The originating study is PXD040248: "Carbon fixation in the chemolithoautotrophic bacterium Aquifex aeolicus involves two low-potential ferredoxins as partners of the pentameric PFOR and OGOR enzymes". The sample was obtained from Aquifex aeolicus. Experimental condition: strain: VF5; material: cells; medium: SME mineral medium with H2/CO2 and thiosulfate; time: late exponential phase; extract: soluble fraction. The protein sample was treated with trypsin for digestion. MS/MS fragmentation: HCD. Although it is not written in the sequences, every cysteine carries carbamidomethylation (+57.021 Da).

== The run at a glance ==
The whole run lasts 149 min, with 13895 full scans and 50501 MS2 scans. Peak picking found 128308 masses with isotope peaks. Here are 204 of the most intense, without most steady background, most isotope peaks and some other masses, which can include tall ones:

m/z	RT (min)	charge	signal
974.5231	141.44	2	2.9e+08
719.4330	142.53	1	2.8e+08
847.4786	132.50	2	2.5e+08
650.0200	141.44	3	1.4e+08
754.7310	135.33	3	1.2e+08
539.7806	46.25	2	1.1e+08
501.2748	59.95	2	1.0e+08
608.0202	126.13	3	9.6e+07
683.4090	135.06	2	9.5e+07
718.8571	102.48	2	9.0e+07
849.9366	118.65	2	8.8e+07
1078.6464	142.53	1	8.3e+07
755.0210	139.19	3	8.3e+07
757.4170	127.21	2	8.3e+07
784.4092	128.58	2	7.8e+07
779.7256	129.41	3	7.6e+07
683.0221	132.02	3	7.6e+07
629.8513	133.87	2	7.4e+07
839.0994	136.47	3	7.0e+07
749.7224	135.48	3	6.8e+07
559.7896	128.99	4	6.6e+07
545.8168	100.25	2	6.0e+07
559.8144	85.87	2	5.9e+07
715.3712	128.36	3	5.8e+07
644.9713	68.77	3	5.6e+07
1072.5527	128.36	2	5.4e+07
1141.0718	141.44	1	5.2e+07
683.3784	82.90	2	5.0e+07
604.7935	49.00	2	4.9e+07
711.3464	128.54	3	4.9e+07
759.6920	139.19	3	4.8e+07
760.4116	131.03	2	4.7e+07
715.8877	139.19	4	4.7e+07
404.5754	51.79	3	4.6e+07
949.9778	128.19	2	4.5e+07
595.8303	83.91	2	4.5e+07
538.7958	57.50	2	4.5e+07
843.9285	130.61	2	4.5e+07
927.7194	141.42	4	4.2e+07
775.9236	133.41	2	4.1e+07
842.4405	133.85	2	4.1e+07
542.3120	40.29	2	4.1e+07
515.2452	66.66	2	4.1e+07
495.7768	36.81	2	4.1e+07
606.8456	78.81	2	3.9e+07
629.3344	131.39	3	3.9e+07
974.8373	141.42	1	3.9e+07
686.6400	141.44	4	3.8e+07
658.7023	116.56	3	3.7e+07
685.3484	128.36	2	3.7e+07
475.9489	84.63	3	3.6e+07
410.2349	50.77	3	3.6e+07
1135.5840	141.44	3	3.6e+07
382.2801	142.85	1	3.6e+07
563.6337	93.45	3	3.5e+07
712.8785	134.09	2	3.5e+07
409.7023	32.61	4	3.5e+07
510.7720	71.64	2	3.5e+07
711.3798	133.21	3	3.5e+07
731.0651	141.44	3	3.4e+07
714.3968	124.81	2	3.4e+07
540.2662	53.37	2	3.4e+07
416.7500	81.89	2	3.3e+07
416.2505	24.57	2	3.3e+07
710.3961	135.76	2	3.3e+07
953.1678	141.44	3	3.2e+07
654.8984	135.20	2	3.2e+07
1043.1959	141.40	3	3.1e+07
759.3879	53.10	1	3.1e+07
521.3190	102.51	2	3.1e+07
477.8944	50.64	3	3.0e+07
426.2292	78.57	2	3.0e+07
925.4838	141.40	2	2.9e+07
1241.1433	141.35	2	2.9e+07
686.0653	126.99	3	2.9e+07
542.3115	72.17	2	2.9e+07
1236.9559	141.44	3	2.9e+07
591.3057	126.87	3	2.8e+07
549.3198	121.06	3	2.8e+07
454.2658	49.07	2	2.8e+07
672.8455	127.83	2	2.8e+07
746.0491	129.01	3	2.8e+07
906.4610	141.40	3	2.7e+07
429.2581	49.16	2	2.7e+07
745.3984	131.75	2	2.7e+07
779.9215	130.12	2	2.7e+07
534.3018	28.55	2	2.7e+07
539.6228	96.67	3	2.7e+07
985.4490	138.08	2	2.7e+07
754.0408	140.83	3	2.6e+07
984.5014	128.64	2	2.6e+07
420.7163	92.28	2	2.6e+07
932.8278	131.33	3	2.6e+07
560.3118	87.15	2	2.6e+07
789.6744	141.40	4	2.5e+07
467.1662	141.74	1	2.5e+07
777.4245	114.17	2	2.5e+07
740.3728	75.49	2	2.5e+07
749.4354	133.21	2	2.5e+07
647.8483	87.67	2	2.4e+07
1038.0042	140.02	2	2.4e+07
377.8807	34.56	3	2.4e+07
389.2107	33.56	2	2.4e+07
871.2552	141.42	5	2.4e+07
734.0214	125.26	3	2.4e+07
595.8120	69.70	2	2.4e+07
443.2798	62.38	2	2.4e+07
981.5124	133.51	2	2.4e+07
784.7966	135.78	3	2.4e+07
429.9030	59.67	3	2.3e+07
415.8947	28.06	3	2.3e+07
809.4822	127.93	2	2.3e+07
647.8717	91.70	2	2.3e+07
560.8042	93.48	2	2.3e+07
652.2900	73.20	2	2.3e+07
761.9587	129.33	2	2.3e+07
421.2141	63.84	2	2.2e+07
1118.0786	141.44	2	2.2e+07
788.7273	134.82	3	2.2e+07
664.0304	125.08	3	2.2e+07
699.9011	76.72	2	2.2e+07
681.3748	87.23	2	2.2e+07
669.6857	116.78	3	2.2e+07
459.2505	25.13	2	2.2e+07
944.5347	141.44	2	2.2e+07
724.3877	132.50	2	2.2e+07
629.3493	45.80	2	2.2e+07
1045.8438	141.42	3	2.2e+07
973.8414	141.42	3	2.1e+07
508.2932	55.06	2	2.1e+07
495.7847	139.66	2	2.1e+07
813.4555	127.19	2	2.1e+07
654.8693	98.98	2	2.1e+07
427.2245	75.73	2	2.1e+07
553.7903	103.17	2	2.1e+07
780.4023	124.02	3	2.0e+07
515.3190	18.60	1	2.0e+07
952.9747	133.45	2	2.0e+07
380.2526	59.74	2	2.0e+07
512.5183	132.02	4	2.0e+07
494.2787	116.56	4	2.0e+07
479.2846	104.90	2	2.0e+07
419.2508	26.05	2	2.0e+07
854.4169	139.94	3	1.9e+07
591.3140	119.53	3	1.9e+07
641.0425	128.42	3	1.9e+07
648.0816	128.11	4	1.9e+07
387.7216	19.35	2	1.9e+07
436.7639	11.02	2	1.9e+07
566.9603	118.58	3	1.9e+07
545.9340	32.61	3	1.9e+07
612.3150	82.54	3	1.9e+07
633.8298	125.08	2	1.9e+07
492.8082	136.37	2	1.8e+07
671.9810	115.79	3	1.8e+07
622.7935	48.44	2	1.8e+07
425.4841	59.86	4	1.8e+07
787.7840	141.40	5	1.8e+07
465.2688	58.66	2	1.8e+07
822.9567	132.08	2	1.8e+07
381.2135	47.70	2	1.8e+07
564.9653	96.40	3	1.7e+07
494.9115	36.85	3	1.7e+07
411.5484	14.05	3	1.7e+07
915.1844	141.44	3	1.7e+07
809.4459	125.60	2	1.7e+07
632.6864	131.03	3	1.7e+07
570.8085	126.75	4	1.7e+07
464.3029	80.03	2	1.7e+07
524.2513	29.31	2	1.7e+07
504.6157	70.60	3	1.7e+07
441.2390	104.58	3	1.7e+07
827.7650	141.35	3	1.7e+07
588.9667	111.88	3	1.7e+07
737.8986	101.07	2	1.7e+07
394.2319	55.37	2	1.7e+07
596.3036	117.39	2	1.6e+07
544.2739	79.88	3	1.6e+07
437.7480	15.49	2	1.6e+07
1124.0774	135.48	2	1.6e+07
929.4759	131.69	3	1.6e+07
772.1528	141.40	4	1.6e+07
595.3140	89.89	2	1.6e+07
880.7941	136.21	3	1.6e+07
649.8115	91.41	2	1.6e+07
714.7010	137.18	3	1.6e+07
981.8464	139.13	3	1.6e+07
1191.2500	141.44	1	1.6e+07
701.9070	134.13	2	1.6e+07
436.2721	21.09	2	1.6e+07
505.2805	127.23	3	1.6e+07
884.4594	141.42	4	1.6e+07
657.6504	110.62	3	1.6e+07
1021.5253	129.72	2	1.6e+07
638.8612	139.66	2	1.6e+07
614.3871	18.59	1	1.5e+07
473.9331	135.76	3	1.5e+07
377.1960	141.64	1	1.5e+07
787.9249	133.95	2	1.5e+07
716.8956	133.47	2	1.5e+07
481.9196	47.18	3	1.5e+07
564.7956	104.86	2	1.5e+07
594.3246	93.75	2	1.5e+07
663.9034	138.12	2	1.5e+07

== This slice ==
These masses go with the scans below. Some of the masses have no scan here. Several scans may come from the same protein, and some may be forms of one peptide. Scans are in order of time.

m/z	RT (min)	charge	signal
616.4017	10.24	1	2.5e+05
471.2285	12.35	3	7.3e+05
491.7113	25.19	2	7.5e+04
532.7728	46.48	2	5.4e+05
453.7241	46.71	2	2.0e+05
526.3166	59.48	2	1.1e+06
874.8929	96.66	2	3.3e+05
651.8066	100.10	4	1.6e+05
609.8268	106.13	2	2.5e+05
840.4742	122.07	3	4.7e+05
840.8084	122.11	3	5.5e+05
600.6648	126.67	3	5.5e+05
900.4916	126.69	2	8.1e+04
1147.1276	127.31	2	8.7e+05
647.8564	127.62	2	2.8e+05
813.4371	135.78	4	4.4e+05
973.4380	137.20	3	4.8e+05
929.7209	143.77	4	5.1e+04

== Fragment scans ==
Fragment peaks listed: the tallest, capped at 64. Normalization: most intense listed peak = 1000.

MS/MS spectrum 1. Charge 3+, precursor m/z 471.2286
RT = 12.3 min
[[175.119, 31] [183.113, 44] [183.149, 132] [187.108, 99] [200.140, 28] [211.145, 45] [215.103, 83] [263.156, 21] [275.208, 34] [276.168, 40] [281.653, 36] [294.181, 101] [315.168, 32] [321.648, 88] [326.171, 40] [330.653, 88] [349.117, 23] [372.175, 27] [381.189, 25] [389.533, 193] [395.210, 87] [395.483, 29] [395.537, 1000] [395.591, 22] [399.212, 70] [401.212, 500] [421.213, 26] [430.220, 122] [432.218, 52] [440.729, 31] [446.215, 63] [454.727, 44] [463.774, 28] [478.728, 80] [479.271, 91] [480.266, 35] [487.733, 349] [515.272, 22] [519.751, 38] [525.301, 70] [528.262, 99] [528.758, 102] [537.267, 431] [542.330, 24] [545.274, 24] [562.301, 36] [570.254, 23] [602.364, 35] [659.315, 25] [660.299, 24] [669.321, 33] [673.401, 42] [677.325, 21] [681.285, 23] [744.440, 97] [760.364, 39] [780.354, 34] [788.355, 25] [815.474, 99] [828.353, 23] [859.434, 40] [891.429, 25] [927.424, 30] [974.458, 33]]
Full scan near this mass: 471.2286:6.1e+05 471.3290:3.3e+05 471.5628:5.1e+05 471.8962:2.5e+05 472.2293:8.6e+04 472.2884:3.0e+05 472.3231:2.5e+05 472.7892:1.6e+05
Peak annotations: none
Best hit: unknown

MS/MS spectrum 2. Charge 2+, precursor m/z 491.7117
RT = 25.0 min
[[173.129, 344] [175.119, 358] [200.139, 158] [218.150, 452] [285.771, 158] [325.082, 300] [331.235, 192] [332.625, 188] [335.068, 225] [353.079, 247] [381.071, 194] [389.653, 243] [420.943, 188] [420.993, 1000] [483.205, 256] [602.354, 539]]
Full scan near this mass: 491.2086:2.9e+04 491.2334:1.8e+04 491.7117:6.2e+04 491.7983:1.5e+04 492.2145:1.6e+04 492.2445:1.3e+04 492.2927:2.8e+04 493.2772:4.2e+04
Peak annotations: none
Best hit: unidentified

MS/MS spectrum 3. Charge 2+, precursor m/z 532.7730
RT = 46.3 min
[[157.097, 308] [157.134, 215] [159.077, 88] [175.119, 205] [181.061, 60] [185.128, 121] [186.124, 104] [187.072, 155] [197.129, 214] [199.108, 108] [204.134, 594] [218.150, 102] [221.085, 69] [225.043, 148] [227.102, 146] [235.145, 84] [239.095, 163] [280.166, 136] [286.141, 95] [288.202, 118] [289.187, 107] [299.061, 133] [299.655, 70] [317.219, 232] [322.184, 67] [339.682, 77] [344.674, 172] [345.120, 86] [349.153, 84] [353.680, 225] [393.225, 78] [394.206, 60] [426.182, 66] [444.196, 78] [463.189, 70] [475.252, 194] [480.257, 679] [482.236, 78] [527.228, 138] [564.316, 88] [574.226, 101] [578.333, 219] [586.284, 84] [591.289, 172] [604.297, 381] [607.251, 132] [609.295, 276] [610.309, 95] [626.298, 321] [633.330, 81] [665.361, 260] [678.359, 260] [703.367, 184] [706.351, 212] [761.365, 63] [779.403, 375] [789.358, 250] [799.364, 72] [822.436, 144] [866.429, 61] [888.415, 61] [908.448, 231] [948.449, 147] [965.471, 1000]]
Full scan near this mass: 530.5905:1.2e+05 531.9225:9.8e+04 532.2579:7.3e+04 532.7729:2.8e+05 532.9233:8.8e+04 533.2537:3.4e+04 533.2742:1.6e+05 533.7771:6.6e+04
Peak annotations: 204.134 = y2 +GK, 317.219 = y3 +I, 578.333 = y5 +NF, 665.361 = y6 +S, 779.403 = y7 +N, 908.448 = y8 +E, 965.471 = y9 +G, 157.097 = b2 +VG, 286.141 = b3 +E, 186.124 = y2-H2O, 948.449 = y9-NH3, 349.153 = int. SNF
Best hit: VGENSNFIGK (0.99)

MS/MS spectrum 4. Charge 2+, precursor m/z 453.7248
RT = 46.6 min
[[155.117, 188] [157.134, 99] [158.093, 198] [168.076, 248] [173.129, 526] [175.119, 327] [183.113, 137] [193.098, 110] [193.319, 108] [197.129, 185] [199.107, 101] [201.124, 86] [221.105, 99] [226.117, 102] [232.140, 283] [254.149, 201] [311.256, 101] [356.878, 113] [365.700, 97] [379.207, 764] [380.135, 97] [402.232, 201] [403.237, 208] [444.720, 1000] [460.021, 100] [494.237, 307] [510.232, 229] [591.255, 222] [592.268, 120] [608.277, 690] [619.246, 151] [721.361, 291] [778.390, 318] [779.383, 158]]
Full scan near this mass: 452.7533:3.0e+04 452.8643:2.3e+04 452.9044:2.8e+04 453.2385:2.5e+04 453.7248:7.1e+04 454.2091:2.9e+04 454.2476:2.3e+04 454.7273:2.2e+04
Peak annotations: 175.119 = y1 +R, 232.140 = y2 +G, 379.207 = y3 +F, 494.237 = y4 +D, 608.277 = y5 +N, 721.361 = y6 +I, 778.390 = y7 +G, 591.255 = y5-NH3, 168.076 = b2-H2O, 510.232 = b5-H2O, 158.093 = a2, 444.720 = precursor-H2O++
Best hit: QGINDFGR (0.99)

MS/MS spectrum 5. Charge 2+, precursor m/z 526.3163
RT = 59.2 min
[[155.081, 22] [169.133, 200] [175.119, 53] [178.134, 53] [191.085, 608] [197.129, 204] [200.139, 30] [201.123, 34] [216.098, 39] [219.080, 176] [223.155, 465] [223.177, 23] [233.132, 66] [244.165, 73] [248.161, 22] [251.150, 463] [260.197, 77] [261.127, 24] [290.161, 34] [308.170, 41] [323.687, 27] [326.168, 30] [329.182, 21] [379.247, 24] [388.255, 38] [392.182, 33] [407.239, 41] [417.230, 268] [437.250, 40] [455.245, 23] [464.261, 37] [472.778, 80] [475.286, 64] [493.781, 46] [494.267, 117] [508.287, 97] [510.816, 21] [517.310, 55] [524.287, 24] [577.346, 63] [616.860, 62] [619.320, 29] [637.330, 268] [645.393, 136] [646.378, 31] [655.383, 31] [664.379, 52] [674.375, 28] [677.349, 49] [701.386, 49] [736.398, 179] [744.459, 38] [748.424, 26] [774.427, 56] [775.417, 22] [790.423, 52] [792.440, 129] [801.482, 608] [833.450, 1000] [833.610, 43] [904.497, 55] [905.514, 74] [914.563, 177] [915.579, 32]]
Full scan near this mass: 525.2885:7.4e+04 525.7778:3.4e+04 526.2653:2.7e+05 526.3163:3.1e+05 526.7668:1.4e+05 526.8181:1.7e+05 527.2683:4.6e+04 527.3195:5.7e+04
Peak annotations: 260.197 = y2 +IK, 388.255 = y3 +Q, 475.286 = y4 +S, 645.393 = y6 +GL, 744.459 = y7 +V, 801.482 = y8 +G, 914.563 = y9 +L, 251.150 = b2 +HL, 308.170 = b3 +G, 407.239 = b4 +V, 464.261 = b5 +G, 577.346 = b6 +L, 664.379 = b7 +S, 792.440 = b8 +Q, 905.514 = b9 +I, 290.161 = b3-H2O, 323.687 = b7-H2O++, 774.427 = b8-H2O, 775.417 = b8-NH3, 223.155 = a2, 379.247 = a4, 517.310 = precursor-H2O++, 329.182 = int. LSQ
Best hit: HLGVGLSQIK (0.99)
Probable co-eluting peptide: M(+15.99)APVEAYVR, charge 2, m/z 526.27; its peaks: 175.119 = y1, 219.080 = b2, 437.250 = y3, 508.287 = y4, 637.330 = y5, 736.398 = y6, 833.450 = y7

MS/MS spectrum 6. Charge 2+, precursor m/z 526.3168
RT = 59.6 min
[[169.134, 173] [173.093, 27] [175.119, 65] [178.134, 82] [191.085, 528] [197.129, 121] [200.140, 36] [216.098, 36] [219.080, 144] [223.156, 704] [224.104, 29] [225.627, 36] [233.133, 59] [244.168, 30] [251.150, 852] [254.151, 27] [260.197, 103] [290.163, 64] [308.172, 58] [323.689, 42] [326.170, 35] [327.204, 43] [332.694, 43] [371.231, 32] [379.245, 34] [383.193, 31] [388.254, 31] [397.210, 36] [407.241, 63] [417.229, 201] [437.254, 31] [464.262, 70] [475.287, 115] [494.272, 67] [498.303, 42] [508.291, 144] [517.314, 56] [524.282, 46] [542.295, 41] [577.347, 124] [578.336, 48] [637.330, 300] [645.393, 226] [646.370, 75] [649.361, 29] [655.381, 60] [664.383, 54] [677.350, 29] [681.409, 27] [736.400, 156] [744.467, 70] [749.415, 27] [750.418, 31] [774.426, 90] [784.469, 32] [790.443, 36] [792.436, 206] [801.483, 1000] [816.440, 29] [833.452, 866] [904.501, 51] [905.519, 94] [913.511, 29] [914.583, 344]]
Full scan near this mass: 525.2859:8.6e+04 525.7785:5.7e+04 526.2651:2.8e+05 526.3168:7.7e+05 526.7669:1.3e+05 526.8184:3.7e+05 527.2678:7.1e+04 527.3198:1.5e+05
Same precursor as scan 5 and at about the same time. Shared peaks include that scan's b8, b9, y2, y3, y4, y6, y7 and y8.
Peak annotations: 260.197 = y2 +IK, 388.254 = y3 +Q, 475.287 = y4 +S, 645.393 = y6 +GL, 744.467 = y7 +V, 801.483 = y8 +G, 251.150 = b2 +HL, 308.172 = b3 +G, 407.241 = b4 +V, 464.262 = b5 +G, 577.347 = b6 +L, 664.383 = b7 +S, 332.694 = b7++, 792.436 = b8 +Q, 905.519 = b9 +I, 371.231 = y3-NH3, 290.163 = b3-H2O, 646.370 = b7-H2O, 323.689 = b7-H2O++, 774.426 = b8-H2O, 223.156 = a2, 379.245 = a4, 517.314 = precursor-H2O++, 216.098 = int. SQ, 327.204 = int. LGVG
Best hit: HLGVGLSQIK (0.99)
Probable co-eluting peptide: M(+15.99)APVEAYVR, charge 2, m/z 526.27; its peaks: 175.119 = y1, 219.080 = b2, 437.254 = y3, 508.291 = y4, 637.330 = y5, 736.400 = y6, 833.452 = y7

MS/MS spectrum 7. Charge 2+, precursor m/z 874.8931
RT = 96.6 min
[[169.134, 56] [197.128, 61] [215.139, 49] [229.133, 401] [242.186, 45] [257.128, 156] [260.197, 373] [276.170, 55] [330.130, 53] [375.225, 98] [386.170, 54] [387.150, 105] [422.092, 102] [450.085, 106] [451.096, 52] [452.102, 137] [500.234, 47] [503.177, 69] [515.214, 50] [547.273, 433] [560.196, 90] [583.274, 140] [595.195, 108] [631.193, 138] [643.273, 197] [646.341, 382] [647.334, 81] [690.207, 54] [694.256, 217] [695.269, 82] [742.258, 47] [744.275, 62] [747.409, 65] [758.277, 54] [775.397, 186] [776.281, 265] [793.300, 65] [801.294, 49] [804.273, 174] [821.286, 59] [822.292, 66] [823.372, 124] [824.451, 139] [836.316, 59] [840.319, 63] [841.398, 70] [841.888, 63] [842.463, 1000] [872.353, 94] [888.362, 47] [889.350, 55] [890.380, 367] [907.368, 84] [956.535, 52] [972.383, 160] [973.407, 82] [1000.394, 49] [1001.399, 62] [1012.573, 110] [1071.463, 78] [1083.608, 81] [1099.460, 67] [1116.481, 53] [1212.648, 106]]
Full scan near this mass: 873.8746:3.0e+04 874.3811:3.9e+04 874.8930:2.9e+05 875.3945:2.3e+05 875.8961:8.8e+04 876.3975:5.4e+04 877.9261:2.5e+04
Peak annotations: none
Best hit: unidentified

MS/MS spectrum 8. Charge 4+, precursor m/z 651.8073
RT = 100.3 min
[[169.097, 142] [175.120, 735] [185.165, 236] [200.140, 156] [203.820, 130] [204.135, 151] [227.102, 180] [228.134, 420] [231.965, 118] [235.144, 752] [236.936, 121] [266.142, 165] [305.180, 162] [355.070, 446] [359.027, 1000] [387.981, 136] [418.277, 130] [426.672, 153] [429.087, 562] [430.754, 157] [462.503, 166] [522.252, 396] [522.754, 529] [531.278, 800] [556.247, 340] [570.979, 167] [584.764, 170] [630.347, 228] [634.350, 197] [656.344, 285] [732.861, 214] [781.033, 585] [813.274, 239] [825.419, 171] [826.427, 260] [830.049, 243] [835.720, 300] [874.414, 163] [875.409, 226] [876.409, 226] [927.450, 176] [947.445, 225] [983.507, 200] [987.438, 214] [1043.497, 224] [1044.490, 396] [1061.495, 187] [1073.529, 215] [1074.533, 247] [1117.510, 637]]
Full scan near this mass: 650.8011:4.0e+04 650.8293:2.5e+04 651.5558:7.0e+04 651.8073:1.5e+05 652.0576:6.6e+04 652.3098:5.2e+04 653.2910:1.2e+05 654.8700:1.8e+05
Peak annotations: 305.180 = y3 +GTK, 531.278 = y5 +PE, 266.142 = y5++, 630.347 = y6 +V, 874.414 = y8 +ED, 1117.510 = y10 +GW, 732.861 = y13++ +PHI, 781.033 = y21+++, 987.438 = b17++, 235.144 = a2
Best hit: VYTCDGKDISPHIGWEDVPEGTK as its M+1 isotope (0.90)

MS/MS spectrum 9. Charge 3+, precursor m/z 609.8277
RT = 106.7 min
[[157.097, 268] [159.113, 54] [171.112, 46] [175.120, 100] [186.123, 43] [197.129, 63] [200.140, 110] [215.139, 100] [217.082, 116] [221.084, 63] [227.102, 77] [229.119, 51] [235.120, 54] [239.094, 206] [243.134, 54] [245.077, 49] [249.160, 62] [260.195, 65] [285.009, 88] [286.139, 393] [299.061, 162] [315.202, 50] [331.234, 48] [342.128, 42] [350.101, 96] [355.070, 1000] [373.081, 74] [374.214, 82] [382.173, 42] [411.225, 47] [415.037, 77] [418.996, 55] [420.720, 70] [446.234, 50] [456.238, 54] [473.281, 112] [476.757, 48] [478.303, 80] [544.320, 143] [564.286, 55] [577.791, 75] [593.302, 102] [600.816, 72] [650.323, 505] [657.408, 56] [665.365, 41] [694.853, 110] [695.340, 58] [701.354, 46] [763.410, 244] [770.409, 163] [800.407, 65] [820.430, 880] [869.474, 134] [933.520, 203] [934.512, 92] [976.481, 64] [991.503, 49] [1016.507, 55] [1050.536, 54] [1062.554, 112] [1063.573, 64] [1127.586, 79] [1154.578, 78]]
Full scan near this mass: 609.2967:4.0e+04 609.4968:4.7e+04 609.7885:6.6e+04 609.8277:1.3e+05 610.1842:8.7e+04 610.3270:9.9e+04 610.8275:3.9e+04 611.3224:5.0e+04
Peak annotations: none
Best hit: unidentified
A peptide near this m/z would explain some peaks: GVEIGLGFEAAR, charge 2, m/z 609.83; its peaks: 157.097 = b2, 175.120 = y1, 286.139 = b3, 446.234 = y4, 593.302 = y5, 650.323 = y6, 763.410 = y7, 820.430 = y8, 933.520 = y9, 1062.554 = y10

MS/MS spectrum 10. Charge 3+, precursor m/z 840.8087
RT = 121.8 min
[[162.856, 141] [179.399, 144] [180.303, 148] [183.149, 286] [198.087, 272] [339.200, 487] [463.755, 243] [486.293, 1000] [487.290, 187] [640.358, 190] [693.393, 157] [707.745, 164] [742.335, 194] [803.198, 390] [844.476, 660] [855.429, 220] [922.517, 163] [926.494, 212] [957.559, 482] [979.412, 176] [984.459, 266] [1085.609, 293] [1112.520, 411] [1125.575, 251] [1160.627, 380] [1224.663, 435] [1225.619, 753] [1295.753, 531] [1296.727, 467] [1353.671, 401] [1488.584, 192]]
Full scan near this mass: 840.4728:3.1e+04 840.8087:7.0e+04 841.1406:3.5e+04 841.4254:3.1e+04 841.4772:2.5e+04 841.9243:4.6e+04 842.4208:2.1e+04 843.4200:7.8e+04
Peak annotations: 486.293 = y4, 844.476 = y8, 957.559 = y9 +I, 1085.609 = y10 +Q, 1295.753 = y12 +PI, 1125.575 = b12, 1224.663 = b13 +V, 922.517 = b10-H2O, 339.200 = int. PIQ
Best hit: VKAPSIAESGANVPIQISATVPIEK as its M+1 isotope (0.90)

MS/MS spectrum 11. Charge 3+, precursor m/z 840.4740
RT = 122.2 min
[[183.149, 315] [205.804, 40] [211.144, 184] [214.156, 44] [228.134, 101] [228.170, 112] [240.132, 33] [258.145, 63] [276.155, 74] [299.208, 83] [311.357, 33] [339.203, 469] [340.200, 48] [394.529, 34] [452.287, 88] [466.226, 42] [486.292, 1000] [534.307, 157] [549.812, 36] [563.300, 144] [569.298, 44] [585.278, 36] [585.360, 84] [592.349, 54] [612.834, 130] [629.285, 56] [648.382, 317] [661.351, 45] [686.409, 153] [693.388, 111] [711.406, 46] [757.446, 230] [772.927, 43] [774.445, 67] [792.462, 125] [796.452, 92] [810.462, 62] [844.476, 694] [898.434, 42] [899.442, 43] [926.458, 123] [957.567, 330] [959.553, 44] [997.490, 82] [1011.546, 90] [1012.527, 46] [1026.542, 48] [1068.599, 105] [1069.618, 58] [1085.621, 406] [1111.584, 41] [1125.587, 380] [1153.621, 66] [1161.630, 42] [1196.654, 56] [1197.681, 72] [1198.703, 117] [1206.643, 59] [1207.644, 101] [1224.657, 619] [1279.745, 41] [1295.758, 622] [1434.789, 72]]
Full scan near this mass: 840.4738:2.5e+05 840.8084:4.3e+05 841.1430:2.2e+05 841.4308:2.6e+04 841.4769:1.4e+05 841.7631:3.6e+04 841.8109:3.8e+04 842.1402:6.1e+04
Peak annotations: 276.155 = y2 +EK, 486.292 = y4 +PI, 585.360 = y5 +V, 686.409 = y6 +T, 757.446 = y7 +A, 844.476 = y8 +S, 957.567 = y9 +I, 1085.621 = y10 +Q, 1198.703 = y11 +I, 1295.758 = y12 +P, 648.382 = y12++, 228.170 = b2 +VK, 299.208 = b3 +A, 796.452 = b8, 1011.546 = b11 +SGA, 1125.587 = b12 +N, 563.300 = b12++, 1224.657 = b13 +V, 612.834 = b13++, 661.351 = b14++ +P, 1434.789 = b15 +I, 258.145 = y2-H2O, 1068.599 = y10-NH3, 534.307 = y10-H2O++, 810.462 = y16-NH3++, 211.144 = b2-NH3, 1206.643 = b13-H2O, 1207.644 = b13-NH3, 772.927 = b16-H2O++, 339.203 = int. PIQ, 452.287 = int. PIQI
Best hit: VKAPSIAESGANVPIQISATVPIEK (0.99)

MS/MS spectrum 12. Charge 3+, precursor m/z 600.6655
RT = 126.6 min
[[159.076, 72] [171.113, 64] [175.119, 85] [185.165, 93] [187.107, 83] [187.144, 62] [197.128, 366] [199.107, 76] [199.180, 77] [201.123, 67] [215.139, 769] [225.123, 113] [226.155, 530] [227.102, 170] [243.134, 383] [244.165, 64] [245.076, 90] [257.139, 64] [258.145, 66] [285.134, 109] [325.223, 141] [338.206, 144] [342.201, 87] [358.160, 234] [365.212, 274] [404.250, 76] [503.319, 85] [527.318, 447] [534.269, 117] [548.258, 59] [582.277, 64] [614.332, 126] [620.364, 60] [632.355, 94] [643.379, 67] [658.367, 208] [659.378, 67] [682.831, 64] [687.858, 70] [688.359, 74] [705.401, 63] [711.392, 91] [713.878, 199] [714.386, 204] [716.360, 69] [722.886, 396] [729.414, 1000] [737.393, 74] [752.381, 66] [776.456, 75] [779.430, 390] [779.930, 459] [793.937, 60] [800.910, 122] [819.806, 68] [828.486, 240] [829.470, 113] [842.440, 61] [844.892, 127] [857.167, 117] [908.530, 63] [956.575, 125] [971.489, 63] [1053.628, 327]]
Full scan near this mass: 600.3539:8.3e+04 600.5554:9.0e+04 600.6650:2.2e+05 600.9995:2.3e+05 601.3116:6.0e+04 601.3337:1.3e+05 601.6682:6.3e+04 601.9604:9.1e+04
Peak annotations: 404.250 = y4, 503.319 = y5 +V, 632.355 = y6 +E, 729.414 = y7 +P, 365.212 = y7++, 828.486 = y8 +V, 956.575 = y9 +K, 1053.628 = y10 +P, 527.318 = y10++, 658.367 = y12++ +DF, 722.886 = y13++ +E, 779.430 = y14++ +L, 243.134 = b2 +EL, 713.878 = y13-H2O++, 225.123 = b2-H2O, 338.206 = b3-H2O, 582.277 = b5-H2O, 215.139 = a2, 171.113 = int. GI, 187.107 = int. VS, 197.128 = int. VP, 199.107 = int. PE-CO, 226.155 = int. PK, 227.102 = int. PE, 245.076 = int. ED, 258.145 = int. SGI, 325.223 = int. PKV, 358.160 = int. LED, 714.386 = y13-H2O++ M+1, 779.930 = y14++ M+1
Best hit: ELLEDFPKVPEVSGIK (0.99)

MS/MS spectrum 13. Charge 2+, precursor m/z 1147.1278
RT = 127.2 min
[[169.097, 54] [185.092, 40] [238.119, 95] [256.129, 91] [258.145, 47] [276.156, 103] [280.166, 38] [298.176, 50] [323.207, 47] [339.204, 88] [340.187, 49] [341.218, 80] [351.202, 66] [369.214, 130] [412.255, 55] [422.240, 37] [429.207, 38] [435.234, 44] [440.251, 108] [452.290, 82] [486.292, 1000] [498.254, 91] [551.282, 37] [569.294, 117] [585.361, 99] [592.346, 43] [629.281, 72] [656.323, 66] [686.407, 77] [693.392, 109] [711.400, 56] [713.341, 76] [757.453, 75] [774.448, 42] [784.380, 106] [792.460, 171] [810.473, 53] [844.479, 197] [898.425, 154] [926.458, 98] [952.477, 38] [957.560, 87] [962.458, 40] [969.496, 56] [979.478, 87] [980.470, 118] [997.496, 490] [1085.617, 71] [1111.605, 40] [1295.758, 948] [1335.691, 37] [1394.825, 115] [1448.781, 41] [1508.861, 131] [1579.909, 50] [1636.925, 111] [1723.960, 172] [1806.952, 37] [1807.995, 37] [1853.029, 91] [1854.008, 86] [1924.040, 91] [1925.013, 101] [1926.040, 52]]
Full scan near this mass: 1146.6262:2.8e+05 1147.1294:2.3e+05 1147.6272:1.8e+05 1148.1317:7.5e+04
Peak annotations: 276.156 = y2 +EK, 486.292 = y4 +PI, 585.361 = y5 +V, 686.407 = y6 +T, 757.453 = y7 +A, 844.479 = y8 +S, 957.560 = y9 +I, 1085.617 = y10 +Q, 1295.758 = y12 +PI, 1394.825 = y13 +V, 1508.861 = y14 +N, 1579.909 = y15 +A, 1636.925 = y16 +G, 1723.960 = y17 +S, 1924.040 = y19 +AE, 169.097 = b2 +AP, 256.129 = b3 +S, 369.214 = b4 +I, 440.251 = b5 +A, 569.294 = b6 +E, 656.323 = b7 +S, 713.341 = b8 +G, 784.380 = b9 +A, 898.425 = b10 +N, 997.496 = b11 +V, 1335.691 = b14 +PIQ, 1448.781 = b15 +I, 1806.952 = b19, 258.145 = y2-H2O, 238.119 = b3-H2O, 351.202 = b4-H2O, 422.240 = b5-H2O, 551.282 = b6-H2O, 979.478 = b11-H2O, 980.470 = b11-NH3, 341.218 = a4, 412.255 = a5, 969.496 = a11, 185.092 = int. PS, 280.166 = int. PSI-H2O, 298.176 = int. PSI, 339.204 = int. PIQ, 340.187 = int. PIE, 452.290 = int. PIQI, 498.254 = int. PSIAE
Best hit: APSIAESGANVPIQISATVPIEK as its M+1 isotope (0.99)

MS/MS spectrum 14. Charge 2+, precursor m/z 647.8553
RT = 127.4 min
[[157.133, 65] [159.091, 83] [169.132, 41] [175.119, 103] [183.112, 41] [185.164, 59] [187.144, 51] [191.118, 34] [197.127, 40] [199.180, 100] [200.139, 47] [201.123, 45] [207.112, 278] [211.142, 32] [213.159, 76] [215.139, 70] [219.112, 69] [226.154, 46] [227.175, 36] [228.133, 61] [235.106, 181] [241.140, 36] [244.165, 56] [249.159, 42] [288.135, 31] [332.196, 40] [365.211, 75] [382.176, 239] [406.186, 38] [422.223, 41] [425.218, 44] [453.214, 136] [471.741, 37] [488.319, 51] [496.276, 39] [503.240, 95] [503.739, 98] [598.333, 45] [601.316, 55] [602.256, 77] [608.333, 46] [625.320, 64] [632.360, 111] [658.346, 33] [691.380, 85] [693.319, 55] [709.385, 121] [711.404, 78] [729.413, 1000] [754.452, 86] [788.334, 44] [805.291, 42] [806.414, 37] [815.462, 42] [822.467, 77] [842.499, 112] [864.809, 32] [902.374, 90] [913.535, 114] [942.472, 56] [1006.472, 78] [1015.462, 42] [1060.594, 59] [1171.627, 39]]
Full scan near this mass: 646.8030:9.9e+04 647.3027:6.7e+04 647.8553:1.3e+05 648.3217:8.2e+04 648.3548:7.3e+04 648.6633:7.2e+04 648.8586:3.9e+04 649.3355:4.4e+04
Peak annotations: 422.223 = y4, 632.360 = y6 +PL, 729.413 = y7 +P, 365.211 = y7++, 842.499 = y8 +L, 913.535 = y9 +A, 1060.594 = y10 +F, 235.106 = b2 +SF, 382.176 = b3 +F, 453.214 = b4 +A, 711.404 = y7-H2O, 207.112 = a2, 425.218 = a4, 183.112 = int. LS-H2O, 191.118 = int. FA-CO, 201.123 = int. LS, 211.142 = int. LP, 219.112 = int. FA, 332.196 = int. FAL, 496.276 = int. PPLST
Best hit: SFFALPPLSTSK (0.99)

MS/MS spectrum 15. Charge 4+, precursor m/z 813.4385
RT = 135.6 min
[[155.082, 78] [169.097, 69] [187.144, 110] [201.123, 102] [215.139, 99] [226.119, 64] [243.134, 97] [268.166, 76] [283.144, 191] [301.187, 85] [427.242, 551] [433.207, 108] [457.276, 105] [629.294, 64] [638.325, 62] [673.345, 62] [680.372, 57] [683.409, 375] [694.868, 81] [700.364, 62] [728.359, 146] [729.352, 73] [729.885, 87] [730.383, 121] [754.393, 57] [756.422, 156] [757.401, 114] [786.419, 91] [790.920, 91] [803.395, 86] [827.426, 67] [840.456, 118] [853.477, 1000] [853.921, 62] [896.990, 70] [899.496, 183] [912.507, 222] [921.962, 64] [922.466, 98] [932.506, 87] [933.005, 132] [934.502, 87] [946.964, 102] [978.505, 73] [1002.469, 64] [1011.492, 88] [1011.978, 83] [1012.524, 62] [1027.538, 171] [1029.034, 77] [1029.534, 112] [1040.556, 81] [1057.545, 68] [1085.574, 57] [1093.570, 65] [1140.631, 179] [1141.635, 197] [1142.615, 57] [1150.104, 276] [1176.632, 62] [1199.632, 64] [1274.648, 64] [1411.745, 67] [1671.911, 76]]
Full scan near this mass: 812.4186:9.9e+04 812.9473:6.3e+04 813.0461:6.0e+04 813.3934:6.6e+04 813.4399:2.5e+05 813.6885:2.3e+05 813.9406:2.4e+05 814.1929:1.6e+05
Peak annotations: 301.187 = y3 +GPK, 457.276 = y5 +GV, 756.422 = y8 +GIE, 853.477 = y9 +P, 427.242 = y9++, 790.920 = y16++, 840.456 = y17++ +V, 896.990 = y18++ +L, 932.506 = y19++ +A, 1176.632 = y23++, 433.207 = b4, 786.419 = b7 +PQK, 899.496 = b8 +I, 1274.648 = b11 +PDY, 729.885 = b13++ +LA, 1150.104 = b21++, 1199.632 = b22++ +V, 1093.570 = b10-H2O, 155.082 = int. PG, 215.139 = int. IE-CO, 226.119 = int. PQ, 243.134 = int. IE, 268.166 = int. PGI, 730.383 = b13++ M+1, 933.005 = y19++ M+1
Best hit: FGVEPQKIPDYLALVGDKVDNVPGIEGVGPK (0.90)

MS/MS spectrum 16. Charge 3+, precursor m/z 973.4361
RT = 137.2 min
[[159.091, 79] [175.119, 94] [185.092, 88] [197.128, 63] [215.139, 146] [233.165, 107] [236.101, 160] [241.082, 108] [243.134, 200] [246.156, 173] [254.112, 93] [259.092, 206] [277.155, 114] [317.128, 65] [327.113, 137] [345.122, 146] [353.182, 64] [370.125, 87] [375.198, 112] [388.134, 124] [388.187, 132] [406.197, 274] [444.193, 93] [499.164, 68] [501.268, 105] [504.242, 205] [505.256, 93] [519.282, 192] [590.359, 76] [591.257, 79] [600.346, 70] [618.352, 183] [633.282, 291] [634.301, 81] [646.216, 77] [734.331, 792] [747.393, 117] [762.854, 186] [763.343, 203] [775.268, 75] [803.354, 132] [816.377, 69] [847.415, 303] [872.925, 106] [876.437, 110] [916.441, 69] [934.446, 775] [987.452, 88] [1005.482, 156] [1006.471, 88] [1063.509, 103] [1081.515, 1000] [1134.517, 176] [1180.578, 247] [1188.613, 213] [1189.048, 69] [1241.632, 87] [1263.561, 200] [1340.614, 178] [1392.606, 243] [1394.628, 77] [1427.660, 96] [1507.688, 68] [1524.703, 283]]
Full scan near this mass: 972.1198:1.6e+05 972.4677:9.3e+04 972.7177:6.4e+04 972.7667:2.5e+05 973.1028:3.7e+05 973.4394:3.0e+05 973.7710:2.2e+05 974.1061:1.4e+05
Peak annotations: 175.119 = y1 +R, 246.156 = y2 +A, 375.198 = y3 +E, 504.242 = y4 +E, 633.282 = y5 +E, 734.331 = y6 +T, 847.415 = y7 +L, 934.446 = y8 +S, 1081.515 = y9 +F, 1180.578 = y10 +V, 1340.614 = y11 +C, 1427.660 = y12 +S, 1524.703 = y13 +P, 762.854 = y13++, 243.134 = b2 +EL, 406.197 = b3 +Y, 519.282 = b4 +L, 618.352 = b5 +V, 747.393 = b6 +E, 876.437 = b7 +E, 1005.482 = b8 +E, 1134.517 = b9 +E, 1263.561 = b10 +E, 1392.606 = b11 +E, 916.441 = y8-H2O, 1063.509 = y9-H2O, 388.187 = b3-H2O, 501.268 = b4-H2O, 215.139 = a2, 185.092 = int. PS, 241.082 = int. EE-H2O, 259.092 = int. EE, 277.155 = int. LY, 327.113 = int. PSC-H2O, 345.122 = int. PSC, 370.125 = int. EEE-H2O, 388.134 = int. EEE, 444.193 = int. PSCV, 591.257 = int. PSCVF
Best hit: ELYLVEEEEEEPSCVFSLTEEEAR as its M+2 isotope (0.99)

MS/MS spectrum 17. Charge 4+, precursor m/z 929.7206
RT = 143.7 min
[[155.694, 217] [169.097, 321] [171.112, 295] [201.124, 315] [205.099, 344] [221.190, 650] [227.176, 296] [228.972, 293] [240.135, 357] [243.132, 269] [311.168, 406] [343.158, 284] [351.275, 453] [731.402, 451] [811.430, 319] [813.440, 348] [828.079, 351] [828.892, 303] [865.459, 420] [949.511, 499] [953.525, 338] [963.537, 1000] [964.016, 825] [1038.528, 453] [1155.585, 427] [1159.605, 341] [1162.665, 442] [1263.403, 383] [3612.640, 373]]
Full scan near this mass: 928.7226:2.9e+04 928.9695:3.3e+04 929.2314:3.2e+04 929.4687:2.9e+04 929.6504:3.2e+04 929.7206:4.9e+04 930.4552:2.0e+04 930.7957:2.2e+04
Peak annotations: none
Best hit: no reliable match

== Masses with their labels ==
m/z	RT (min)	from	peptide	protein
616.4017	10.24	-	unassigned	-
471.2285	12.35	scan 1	unassigned	-
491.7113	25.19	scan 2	unassigned	-
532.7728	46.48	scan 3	VGENSNFIGK	RCK C-terminal domain-containing protein (O67822)
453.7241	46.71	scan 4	QGINDFGR	aq_1250
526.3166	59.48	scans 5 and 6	HLGVGLSQIK	Ig-like SoxY domain-containing protein (O67675)
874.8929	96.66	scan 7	unassigned	-
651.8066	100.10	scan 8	VYTCDGKDISPHIGWEDVPEGTK as its M+1 isotope	aq_1250
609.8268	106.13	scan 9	unassigned	-
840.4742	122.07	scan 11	VKAPSIAESGANVPIQISATVPIEK	Ig-like SoxY domain-containing protein (O67675)
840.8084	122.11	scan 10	VKAPSIAESGANVPIQISATVPIEK as its M+1 isotope	Ig-like SoxY domain-containing protein (O67675)
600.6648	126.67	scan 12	ELLEDFPKVPEVSGIK	aq_1250
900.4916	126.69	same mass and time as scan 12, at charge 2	ELLEDFPKVPEVSGIK	aq_1250
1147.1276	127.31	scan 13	APSIAESGANVPIQISATVPIEK as its M+1 isotope	Ig-like SoxY domain-containing protein (O67675)
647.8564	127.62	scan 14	SFFALPPLSTSK	aq_1628
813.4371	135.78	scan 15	FGVEPQKIPDYLALVGDKVDNVPGIEGVGPK	aq_1628
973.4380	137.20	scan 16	ELYLVEEEEEEPSCVFSLTEEEAR as its M+2 isotope	RCK C-terminal domain-containing protein (O67822)
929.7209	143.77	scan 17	unassigned	-

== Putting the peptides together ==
- Scans 3 and 16: 2 peptides of RCK C-terminal domain-containing protein (aq_2028, O67822). These scans cover residues 42-65 and 98-107 of its 169 residues.
- Scans 4, 8 and 12: 3 peptides of UPF0098 protein aq_1250 (aq_1250, O67293). These scans cover residues 35-57 and 87-110 of its 171 residues.
- Scans 5, 6, 10, 11 and 13: 3 peptides of Ig-like SoxY domain-containing protein (aq_1810, O67675). These scans cover residues 45-54 and 61-85 of its 153 residues.
- Scans 14 and 15: 2 peptides of 5'-3' exonuclease (aq_1628, O67550). These scans cover residues 16-27 and 164-194 of its 289 residues.